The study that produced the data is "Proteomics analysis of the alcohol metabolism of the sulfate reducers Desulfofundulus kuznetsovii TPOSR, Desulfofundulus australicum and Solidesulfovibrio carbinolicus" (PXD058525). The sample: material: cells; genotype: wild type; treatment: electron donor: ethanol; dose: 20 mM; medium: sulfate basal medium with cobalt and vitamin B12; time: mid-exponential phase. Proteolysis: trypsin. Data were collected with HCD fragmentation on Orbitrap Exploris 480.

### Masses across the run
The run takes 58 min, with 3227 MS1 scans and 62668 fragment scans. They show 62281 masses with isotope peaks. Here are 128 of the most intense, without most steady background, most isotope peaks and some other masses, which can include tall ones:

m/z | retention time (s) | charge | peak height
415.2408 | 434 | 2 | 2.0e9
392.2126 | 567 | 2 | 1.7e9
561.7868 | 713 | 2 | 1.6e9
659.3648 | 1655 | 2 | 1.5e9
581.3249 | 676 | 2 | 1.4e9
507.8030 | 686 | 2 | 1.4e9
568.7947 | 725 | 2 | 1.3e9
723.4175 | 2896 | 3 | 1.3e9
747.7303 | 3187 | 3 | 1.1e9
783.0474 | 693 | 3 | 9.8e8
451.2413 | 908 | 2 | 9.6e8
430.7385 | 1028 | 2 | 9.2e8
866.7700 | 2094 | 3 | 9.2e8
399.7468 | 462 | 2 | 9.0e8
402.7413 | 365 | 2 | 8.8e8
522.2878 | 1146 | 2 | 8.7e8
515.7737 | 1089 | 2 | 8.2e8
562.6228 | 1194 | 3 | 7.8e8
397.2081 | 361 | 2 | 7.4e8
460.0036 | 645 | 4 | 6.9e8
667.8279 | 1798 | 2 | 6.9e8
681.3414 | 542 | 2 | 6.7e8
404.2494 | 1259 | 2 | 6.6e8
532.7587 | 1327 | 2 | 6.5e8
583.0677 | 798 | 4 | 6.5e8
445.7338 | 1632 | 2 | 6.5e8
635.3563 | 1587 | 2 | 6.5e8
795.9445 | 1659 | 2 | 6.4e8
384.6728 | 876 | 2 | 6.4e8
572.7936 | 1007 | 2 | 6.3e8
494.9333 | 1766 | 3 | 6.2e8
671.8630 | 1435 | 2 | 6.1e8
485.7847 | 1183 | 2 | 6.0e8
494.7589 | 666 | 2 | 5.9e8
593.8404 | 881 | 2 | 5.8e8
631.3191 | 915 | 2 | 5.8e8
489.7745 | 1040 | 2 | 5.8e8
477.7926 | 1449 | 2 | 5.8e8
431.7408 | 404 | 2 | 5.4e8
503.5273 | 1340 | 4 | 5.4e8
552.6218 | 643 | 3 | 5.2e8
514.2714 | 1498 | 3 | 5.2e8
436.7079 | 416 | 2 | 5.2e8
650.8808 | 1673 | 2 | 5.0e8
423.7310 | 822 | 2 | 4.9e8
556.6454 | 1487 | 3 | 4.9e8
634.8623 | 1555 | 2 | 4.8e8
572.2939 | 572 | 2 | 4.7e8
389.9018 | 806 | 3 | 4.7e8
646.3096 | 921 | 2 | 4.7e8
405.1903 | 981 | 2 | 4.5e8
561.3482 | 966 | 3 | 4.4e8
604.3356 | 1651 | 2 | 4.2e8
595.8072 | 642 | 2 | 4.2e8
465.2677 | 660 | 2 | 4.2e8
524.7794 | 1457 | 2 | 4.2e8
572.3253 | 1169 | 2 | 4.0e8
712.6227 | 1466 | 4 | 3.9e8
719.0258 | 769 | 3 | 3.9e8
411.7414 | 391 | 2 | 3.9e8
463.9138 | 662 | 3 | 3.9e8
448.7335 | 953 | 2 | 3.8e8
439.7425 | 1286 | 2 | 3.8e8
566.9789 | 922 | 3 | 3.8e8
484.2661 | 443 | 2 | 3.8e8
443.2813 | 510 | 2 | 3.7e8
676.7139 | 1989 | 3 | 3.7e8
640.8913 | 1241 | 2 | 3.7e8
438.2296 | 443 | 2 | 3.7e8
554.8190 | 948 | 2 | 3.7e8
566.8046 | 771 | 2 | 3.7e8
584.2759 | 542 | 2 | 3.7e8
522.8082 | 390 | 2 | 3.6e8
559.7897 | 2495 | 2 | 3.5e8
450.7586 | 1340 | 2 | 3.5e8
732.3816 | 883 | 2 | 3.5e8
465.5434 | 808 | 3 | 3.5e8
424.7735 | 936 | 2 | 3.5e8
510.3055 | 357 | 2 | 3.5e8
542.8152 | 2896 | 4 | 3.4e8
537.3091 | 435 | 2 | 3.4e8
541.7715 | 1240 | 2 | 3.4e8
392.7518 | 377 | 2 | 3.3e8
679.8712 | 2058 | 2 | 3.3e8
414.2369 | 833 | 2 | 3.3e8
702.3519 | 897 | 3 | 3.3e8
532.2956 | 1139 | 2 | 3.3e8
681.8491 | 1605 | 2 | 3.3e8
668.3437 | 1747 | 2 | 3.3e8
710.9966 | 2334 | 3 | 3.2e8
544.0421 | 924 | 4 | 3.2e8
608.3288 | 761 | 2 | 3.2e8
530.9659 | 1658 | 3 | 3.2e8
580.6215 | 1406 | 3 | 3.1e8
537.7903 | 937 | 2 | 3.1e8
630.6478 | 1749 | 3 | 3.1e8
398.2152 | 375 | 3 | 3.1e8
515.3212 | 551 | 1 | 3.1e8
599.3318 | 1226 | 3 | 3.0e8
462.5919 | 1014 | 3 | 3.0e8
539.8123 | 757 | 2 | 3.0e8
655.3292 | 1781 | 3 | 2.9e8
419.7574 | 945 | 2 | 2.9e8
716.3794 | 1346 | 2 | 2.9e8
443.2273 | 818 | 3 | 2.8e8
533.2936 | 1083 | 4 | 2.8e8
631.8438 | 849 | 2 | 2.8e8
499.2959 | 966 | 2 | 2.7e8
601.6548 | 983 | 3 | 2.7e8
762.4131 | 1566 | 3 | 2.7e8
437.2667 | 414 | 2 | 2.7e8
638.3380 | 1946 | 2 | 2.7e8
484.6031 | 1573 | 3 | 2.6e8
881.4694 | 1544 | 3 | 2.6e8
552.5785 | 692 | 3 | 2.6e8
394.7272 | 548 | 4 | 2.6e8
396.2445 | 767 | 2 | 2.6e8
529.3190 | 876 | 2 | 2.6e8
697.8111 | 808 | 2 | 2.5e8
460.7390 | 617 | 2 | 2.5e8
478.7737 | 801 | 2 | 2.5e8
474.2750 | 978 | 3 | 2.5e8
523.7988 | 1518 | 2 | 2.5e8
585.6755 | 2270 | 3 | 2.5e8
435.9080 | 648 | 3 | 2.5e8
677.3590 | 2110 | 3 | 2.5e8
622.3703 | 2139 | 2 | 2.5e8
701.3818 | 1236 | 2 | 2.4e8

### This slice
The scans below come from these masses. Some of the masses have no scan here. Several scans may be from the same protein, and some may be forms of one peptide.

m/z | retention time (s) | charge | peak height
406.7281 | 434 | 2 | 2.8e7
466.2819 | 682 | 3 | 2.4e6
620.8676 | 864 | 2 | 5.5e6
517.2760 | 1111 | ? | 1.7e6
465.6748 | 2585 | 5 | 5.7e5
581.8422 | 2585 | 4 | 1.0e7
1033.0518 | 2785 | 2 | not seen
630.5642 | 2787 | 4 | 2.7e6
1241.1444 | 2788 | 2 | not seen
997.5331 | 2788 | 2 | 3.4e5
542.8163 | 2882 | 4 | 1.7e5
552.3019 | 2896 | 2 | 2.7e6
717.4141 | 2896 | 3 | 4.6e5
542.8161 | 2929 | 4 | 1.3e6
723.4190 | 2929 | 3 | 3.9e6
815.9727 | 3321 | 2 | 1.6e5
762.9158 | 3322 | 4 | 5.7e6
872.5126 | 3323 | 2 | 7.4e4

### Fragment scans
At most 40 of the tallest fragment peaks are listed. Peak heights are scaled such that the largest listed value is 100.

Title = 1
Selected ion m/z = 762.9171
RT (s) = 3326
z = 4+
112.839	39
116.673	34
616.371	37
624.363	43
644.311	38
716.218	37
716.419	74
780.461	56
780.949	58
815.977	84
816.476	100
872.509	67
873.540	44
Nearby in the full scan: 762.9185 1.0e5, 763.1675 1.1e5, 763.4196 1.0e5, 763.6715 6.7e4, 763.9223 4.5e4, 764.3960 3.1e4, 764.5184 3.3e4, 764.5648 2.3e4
Proposed sequence: TSDIAGDGTTTATILAQAIFTEGVKLVAAGR - 60%
Identified fragments: 816.476 [y16(2+) iso1]; 815.977 [y16(2+)]; 716.419 [y14(2+)]; 872.509 [y17(2+)]; 780.461 [y15(2+)]; 624.363 [y12(2+)]

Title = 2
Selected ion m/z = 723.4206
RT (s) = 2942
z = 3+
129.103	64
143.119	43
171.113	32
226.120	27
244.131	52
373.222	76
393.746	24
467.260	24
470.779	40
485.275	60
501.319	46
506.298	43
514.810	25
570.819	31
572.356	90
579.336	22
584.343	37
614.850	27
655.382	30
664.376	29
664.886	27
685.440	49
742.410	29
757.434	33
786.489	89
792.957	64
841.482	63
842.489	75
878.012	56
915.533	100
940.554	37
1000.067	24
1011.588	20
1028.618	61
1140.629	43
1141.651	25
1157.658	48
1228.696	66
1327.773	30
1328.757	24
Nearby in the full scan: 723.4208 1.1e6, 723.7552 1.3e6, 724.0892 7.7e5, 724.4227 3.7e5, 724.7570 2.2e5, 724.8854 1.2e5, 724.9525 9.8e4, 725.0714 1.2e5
Proposed sequence: GIDKAVASVVAELETLAKPTR - 99%
Identified fragments: 915.533 [y8]; 572.356 [y5]; 786.489 [y7]; 373.222 [y3]; 842.489 [y16(2+)]; 1228.696 [y11]; 792.957 [y15(2+)]; 841.482 [b9]; 1028.618 [y9]; 485.275 [b5]; 878.012 [y17(2+)]; 244.131 [int DK]; 685.440 [y6]; 1157.658 [y10]; 501.319 [y4]; 1140.629 [b12]; 143.119 [a2]; 506.298 [b11(2+)]; 470.779 [b10(2+)]; 940.554 [b10]; 584.343 [b6]; 757.434 [y14(2+)]; 171.113 [b2]; 570.819 [b12(2+)]; 1327.773 [y12]; 655.382 [b7]; 742.410 [b8]; 614.850 [y11(2+)]; 514.810 [y9(2+)]; 467.260 [b5-H2O]; 393.746 [y7(2+)]; 579.336 [y10(2+)]; 1011.588 [b11]

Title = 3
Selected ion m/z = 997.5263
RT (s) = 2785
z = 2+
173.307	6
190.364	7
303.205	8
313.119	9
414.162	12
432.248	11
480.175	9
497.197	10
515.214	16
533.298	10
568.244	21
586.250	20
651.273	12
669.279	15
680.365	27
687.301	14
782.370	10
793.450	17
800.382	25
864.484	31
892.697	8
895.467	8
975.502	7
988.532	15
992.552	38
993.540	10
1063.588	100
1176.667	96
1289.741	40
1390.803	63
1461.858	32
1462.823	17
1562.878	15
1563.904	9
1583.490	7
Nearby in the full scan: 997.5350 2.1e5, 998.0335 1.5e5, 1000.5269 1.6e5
Proposed sequence: GDGTTTATILAQAIFTEGVK - 90%
Identified fragments: 1063.588 [y10]; 1176.667 [y11]; 1390.803 [y13]; 1289.741 [y12]; 992.552 [y9]; 1461.858 [y14]; 864.484 [y8]; 680.365 [y6]; 800.382 [b9-H2O]; 586.250 [b7-H2O]; 793.450 [y7]; 515.214 [b6-H2O]; 988.532 [parent-H2O(2+)]; 1562.878 [y15]; 687.301 [b8-H2O]; 414.162 [b5-H2O]; 432.248 [y4]; 533.298 [y5]; 313.119 [b4-H2O]; 303.205 [y3]; 975.502 [y9-NH3]

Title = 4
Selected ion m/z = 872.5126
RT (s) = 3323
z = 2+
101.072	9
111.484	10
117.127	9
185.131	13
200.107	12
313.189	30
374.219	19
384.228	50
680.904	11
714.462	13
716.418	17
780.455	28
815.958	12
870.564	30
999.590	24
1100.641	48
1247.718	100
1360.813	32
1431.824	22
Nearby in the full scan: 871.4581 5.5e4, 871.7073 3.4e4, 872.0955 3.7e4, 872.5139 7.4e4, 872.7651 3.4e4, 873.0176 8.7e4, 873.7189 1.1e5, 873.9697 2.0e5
Proposed sequence: LAQAIFTEGVKLVAAGR - 99%
Identified fragments: 1247.718 [y12]; 384.228 [b4]; 1100.641 [y11]; 1360.813 [y13]; 870.564 [y9]; 313.189 [b3]; 780.455 [y15(2+)]; 999.590 [y10]; 1431.824 [y14]; 374.219 [y4]; 716.418 [y14(2+)]; 185.131 [b2]; 714.462 [y7]; 815.958 [y16(2+)]; 680.904 [y13(2+)]; 101.072 [Imm-Q]

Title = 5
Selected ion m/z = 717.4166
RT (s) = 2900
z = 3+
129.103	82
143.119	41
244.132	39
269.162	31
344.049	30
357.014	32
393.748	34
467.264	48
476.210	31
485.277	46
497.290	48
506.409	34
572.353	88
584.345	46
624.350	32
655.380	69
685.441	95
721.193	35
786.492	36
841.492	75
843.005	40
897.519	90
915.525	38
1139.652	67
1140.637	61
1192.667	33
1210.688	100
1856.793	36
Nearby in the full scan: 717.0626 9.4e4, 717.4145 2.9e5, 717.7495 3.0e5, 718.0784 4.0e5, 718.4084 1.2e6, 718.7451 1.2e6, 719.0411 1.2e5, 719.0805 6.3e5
Compared with scan 2, this peptide measures about 18.01 Da lighter. The peaks in common include that scan's b6, b7, b9, b12, y5, y6, y7 and y7(2+). Shifted by that mass: that scan's y8 to 897.519, y10 to 1139.652, y11 to 1210.688.
Proposed sequence: GIDKAVASVVAELE[Dehydrated]TLAKPTR - 80% / GIDKAVASVVAE[Dehydrated]LETLAKPTR - 5%
The fragments leave the site open.
Identified fragments for the leading candidate: 1210.688 [y11]; 685.441 [y6]; 897.519 [y8]; 572.353 [y5]; 841.492 [b9]; 655.380 [b7]; 1139.652 [y10]; 1140.637 [b12]; 467.264 [b5-H2O]; 497.290 [b11-H2O(2+)]; 584.345 [b6]; 485.277 [b5]; 143.119 [a2]; 244.132 [int DK]; 786.492 [y7]; 393.748 [y7(2+)]; 1192.667 [y11-H2O]

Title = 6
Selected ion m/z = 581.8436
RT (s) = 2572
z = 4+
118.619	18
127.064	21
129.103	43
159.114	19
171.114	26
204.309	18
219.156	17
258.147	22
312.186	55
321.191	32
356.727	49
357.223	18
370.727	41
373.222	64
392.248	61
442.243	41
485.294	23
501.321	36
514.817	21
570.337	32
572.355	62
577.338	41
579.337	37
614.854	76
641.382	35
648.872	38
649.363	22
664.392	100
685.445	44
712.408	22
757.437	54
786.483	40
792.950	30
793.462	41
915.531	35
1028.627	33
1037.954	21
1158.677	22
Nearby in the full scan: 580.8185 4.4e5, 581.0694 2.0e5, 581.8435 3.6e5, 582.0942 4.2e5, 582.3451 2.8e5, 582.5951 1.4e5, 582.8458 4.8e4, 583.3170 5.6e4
Compared with scan 2, this peptide measures about 156.11 Da heavier. Recurring here: scan 2's y7, y8, y9, y9(2+), y10(2+), y11(2+), y14(2+) and y15(2+). Shifted by that mass, divided by the ion's charge: scan 2's b5 to 641.382 (b6 here), b12(2+) to 648.872 (b13(2+) here).
Proposed sequence: RGIDKAVASVVAELETLAKPTR - 99%
Identified fragments: 664.392 [y12(2+)]; 614.854 [y11(2+)]; 373.222 [y3]; 572.355 [y5]; 312.186 [b6-H2O(2+)]; 757.437 [y14(2+)]; 685.445 [y6]; 442.243 [b4]; 577.338 [parent-H2O(4+)]; 793.462 [b8-H2O]; 370.727 [b7(2+)]; 786.483 [y7]; 648.872 [b13(2+)]; 579.337 [y10(2+)]; 501.321 [y4]; 915.531 [y8]; 641.382 [b6]; 1028.627 [y9]; 321.191 [b6(2+)]; 570.337 [b5]; 792.950 [y15(2+)]; 171.114 [int GI]; 258.147 [int VAS]; 514.817 [y9(2+)]

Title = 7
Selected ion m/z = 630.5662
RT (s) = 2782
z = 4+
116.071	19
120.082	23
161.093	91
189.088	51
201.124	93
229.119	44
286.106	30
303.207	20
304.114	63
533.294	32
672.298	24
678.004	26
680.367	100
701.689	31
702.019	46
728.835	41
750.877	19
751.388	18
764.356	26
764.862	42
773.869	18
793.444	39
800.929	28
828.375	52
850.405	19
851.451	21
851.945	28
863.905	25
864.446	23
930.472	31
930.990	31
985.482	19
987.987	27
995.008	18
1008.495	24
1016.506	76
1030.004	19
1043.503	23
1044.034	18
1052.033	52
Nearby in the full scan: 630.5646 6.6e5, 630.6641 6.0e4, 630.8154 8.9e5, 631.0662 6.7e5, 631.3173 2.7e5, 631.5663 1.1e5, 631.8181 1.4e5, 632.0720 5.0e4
Proposed sequence: no confident match

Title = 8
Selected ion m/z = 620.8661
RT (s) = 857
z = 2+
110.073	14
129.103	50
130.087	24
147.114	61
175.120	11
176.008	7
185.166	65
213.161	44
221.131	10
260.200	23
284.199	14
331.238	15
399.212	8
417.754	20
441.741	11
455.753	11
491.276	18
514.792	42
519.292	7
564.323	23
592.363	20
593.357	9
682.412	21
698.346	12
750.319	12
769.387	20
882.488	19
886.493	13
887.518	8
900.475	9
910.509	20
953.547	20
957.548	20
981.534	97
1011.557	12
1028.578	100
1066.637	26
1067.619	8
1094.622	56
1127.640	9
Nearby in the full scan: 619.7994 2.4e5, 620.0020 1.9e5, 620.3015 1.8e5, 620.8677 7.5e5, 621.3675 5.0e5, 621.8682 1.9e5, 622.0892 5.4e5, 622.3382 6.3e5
Proposed sequence: LVAAGRNPMAIK - 99%
Identified fragments: 1028.578 [y10]; 981.534 [b10]; 185.166 [a2]; 147.114 [y1]; 1094.622 [b11]; 129.103 [y1-H2O]; 213.161 [b2]; 514.792 [y10(2+)]; 130.087 [y1-NH3]; 564.323 [y11(2+)]; 260.200 [y2]; 682.412 [b7]; 957.548 [y9]; 953.547 [a10]; 910.509 [b9]; 491.276 [b10(2+)]; 331.238 [y3]; 284.199 [b3]; 886.493 [y8]; 1011.557 [y10-NH3]; 455.753 [b9(2+)]; 1127.640 [y11]; 399.212 [int AGRN]

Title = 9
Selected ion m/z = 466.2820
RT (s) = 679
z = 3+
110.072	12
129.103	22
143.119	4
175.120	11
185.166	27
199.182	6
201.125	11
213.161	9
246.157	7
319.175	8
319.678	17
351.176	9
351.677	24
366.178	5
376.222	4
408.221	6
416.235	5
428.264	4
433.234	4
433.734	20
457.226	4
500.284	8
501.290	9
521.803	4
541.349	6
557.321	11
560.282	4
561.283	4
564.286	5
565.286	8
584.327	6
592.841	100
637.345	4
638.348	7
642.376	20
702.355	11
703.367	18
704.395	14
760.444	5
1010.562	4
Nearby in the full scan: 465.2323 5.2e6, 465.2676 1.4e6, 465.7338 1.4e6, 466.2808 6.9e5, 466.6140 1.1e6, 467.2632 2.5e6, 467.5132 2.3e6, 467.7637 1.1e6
Relative to scan 8, the neutral mass is about 156.11 Da heavier. Recurring here: that scan's b2. Shifted by that mass, divided by the ion's charge: scan 8's y10(2+) to 592.841 (y11(2+) here), y11(2+) to 642.376 (y12(2+) here).
Proposed sequence: LVAAGRNPMAIKR - 90%
Identified fragments: 592.841 [y11(2+)]; 185.166 [a2]; 642.376 [y12(2+)]; 557.321 [y10(2+)]; 175.120 [y1]; 213.161 [b2]; 584.327 [y11-NH3(2+)]; 521.803 [y9(2+)]

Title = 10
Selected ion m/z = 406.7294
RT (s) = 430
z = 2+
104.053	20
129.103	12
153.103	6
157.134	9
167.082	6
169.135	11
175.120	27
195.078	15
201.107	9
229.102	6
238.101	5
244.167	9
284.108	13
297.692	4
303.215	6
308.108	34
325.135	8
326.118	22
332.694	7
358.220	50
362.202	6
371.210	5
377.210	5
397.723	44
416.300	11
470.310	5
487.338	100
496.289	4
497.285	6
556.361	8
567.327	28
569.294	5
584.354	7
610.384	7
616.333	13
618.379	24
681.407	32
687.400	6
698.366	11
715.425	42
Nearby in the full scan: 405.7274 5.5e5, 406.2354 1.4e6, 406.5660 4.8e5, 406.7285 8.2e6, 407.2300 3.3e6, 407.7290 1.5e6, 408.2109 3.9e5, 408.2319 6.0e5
Proposed sequence: N[Ammonia-loss]PMAIKR - 90%
Identified fragments: 487.338 [y4]; 358.220 [y6(2+)]; 397.723 [parent-H2O(2+)]; 715.425 [y6]; 308.108 [b3-H2O]; 175.120 [y1]; 618.379 [y5]; 326.118 [b3]; 104.053 [Imm-M]; 195.078 [b2]; 416.300 [y3]; 201.107 [int PM-CO]; 167.082 [a2]; 303.215 [y2]; 229.102 [int PM]; 470.310 [y4-NH3]

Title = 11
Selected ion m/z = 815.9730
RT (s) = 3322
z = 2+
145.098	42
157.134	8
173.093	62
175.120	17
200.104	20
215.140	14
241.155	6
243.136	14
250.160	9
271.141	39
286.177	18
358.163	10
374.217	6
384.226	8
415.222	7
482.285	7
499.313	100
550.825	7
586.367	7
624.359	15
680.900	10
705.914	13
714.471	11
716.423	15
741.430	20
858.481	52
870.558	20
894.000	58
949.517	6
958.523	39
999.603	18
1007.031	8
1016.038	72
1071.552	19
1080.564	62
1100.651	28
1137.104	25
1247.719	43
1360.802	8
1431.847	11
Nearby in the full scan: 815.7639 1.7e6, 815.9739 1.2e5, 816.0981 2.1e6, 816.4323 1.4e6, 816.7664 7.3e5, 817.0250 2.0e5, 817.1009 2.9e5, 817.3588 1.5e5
Compared with scan 4, the neutral mass is about 113.08 Da lighter. Shared peaks include scan 4's y9, y10, y11, y12, y13, y13(2+), y14 and y14(2+). Moved by the same mass: that scan's b3 to 200.104 (b2 here), b4 to 271.141 (b3 here).
Proposed sequence: AQAIFTEGVKLVAAGR - 99%
Identified fragments: 1247.719 [y12]; 271.141 [b3]; 1100.651 [y11]; 200.104 [b2]; 870.558 [y9]; 999.603 [y10]; 175.120 [y1]; 624.359 [y12(2+)]; 716.423 [y14(2+)]; 714.471 [y7]; 1431.847 [y14]; 680.900 [y13(2+)]; 384.226 [b4]; 1360.802 [y13]; 550.825 [y11(2+)]; 586.367 [y6]; 374.217 [y4]

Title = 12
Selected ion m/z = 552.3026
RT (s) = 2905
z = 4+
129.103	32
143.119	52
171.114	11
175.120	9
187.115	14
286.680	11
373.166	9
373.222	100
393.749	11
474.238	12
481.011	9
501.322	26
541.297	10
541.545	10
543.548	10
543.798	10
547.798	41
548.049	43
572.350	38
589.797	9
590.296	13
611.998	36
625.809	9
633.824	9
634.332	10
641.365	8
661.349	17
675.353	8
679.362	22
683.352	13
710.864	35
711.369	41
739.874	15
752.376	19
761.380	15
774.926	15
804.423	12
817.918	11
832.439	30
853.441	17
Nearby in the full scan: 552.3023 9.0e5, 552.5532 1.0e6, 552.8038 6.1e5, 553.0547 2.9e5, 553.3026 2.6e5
Relative to scan 2, the neutral mass is about 37.94 Da heavier. The peaks in common include scan 2's b2, y3, y4, y5 and y7(2+). Shifted by that mass, divided by the ion's charge: that scan's b12(2+) to 589.797, y11(2+) to 633.824.
Proposed sequence: GIDKAVASVVAELETLAKPTR with a calcium ion in place of two protons (+37.947 Da); the site is not settled - 90%
Identified fragments: 373.222 [y3]; 143.119 [a2]; 548.049 [parent-NH3(4+)]; 711.369 [b14(2+) iso1]; 547.798 [parent-H2O(4+)]; 572.350 [y5]; 611.998 [b18(3+)]; 710.864 [b14(2+)]; 501.322 [y4]; 679.362 [y19(3+)]; 752.376 [b15-H2O(2+)]; 853.441 [b17(2+)]; 761.380 [b15(2+)]; 187.115 [y3(2+)]; 590.296 [b12(2+) iso1]; 683.352 [y12(2+)]; 171.114 [b2]; 286.680 [y5(2+)]; 817.918 [b16(2+)]; 393.749 [y7(2+)]; 634.332 [y11(2+) iso1]; 589.797 [b12(2+)]; 633.824 [y11(2+)]; 175.120 [y1]

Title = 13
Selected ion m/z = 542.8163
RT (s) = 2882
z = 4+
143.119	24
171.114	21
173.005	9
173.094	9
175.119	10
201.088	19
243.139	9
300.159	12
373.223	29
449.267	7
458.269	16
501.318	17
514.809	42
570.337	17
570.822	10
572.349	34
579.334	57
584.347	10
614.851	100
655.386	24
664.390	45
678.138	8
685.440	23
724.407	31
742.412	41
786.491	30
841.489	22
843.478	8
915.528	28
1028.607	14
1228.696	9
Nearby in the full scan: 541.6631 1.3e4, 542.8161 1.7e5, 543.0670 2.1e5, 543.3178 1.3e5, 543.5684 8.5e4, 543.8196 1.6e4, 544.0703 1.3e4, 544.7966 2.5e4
The same neutral mass as scan 2, in a different charge state. The peaks in common include scan 2's y6, y7, y8, y9, y9(2+), y10(2+), y11 and y11(2+).
Proposed sequence: GIDKAVASVVAELETLAKPTR - 99%
Identified fragments: 614.851 [y11(2+)]; 579.334 [y10(2+)]; 664.390 [y12(2+)]; 514.809 [y9(2+)]; 742.412 [b8]; 572.349 [y5]; 724.407 [b8-H2O]; 786.491 [y7]; 373.223 [y3]; 915.528 [y8]; 655.386 [b7]; 143.119 [a2]; 685.440 [y6]; 841.489 [b9]; 171.114 [b2]; 201.088 [int AE]; 501.318 [y4]; 570.337 [y10-H2O(2+)]; 458.269 [y8(2+)]; 1028.607 [y9]; 300.159 [int VAE]; 584.347 [b6]; 175.119 [y1]; 570.822 [b12(2+)]; 243.139 [b5(2+)]; 173.094 [int AE-CO]; 1228.696 [y11]; 449.267 [y8-H2O(2+)]

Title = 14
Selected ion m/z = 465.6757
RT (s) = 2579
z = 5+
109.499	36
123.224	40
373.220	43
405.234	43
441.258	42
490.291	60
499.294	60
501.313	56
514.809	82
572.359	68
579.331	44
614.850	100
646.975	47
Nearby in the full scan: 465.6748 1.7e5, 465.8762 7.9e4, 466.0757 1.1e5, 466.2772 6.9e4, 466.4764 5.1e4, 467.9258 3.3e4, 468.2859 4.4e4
The same neutral mass as scan 6, at another charge and at about the same time. The peaks in common include that scan's y3, y4, y9(2+), y10(2+) and y11(2+).
Proposed sequence: RGIDKAVASVVAELETLAKPTR - 90%
Identified fragments: 614.850 [y11(2+)]; 514.809 [y9(2+)]; 499.294 [b10(2+)]; 490.291 [b10-H2O(2+)]; 501.313 [y4]; 579.331 [y10(2+)]; 373.220 [y3]

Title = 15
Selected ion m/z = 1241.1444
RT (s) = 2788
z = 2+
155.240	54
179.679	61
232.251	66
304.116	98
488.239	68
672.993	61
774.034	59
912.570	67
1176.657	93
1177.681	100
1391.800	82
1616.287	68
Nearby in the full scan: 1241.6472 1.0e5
Proposed sequence: TSDIAGDGTTTATILAQAIFTEGVK - 60%
Identified fragments: 304.116 [b3]; 1176.657 [y11]; 488.239 [b5]

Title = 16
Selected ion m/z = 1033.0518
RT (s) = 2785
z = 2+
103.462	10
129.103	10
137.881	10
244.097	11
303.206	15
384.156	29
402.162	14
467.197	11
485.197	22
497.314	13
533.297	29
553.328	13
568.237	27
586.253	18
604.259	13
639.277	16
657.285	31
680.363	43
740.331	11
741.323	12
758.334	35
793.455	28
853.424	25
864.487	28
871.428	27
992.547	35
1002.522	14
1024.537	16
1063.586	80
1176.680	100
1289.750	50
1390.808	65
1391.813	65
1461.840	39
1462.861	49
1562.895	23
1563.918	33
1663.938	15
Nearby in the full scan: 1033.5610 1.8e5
Relative to scan 3, the neutral mass is about 71.05 Da heavier. The peaks in common include that scan's y8, y9, y10, y11, y12, y13, y14 and y15.
Proposed sequence: AGDGTTTATILAQAIFTEGVK - 99%
Identified fragments: 1176.680 [y11]; 1063.586 [y10]; 1391.813 [y13 iso1]; 1390.808 [y13]; 1289.750 [y12]; 680.363 [y6]; 1461.840 [y14]; 992.547 [y9]; 758.334 [b9-H2O]; 657.285 [b8-H2O]; 533.297 [y5]; 384.156 [b5-H2O]; 864.487 [y8]; 793.455 [y7]; 871.428 [b10-H2O]; 1562.895 [y15]; 485.197 [b6-H2O]; 586.253 [b7-H2O]; 1024.537 [parent-NH3(2+)]; 1663.938 [y16]; 303.206 [y3]; 1002.522 [b11]; 402.162 [b5]; 604.259 [b7]; 244.097 [b3]; 129.103 [y1-H2O]

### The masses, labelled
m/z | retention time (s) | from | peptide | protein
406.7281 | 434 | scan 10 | N[Ammonia-loss]PMAIKR | groL
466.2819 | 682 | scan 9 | LVAAGRNPMAIKR | groL
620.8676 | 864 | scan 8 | LVAAGRNPMAIK | groL
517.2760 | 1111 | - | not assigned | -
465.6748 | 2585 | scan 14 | RGIDKAVASVVAELETLAKPTR | groL
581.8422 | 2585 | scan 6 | RGIDKAVASVVAELETLAKPTR | groL
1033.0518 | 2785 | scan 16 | AGDGTTTATILAQAIFTEGVK | groL
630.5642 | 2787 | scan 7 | not assigned | -
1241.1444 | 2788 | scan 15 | TSDIAGDGTTTATILAQAIFTEGVK (uncertain) | groL, if the peptide is right
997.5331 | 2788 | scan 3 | GDGTTTATILAQAIFTEGVK | groL
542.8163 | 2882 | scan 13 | GIDKAVASVVAELETLAKPTR | groL
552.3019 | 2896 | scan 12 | GIDKAVASVVAELETLAKPTR with a calcium ion in place of two protons (+37.947 Da) (unlocalised) | groL
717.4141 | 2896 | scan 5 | GIDKAVASVVAELE[Dehydrated]TLAKPTR (site uncertain) | groL
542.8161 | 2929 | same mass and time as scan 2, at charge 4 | GIDKAVASVVAELETLAKPTR | groL
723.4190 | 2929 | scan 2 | GIDKAVASVVAELETLAKPTR | groL
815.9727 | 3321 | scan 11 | AQAIFTEGVKLVAAGR | groL
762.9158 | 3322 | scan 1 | TSDIAGDGTTTATILAQAIFTEGVKLVAAGR (uncertain) | groL, if the peptide is right
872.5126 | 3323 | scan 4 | LAQAIFTEGVKLVAAGR | groL

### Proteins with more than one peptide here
- Scans 2, 3, 4, 5, 6, 8, 9, 10, 11, 12, 13, 14 and 16: 9 peptides of Chaperonin GroEL (groL, A0A4V0YRB5, Solidesulfovibrio carbinolicus). These scans cover residues 85-139 of its 546 residues. Scans 1 and 15 may belong here too.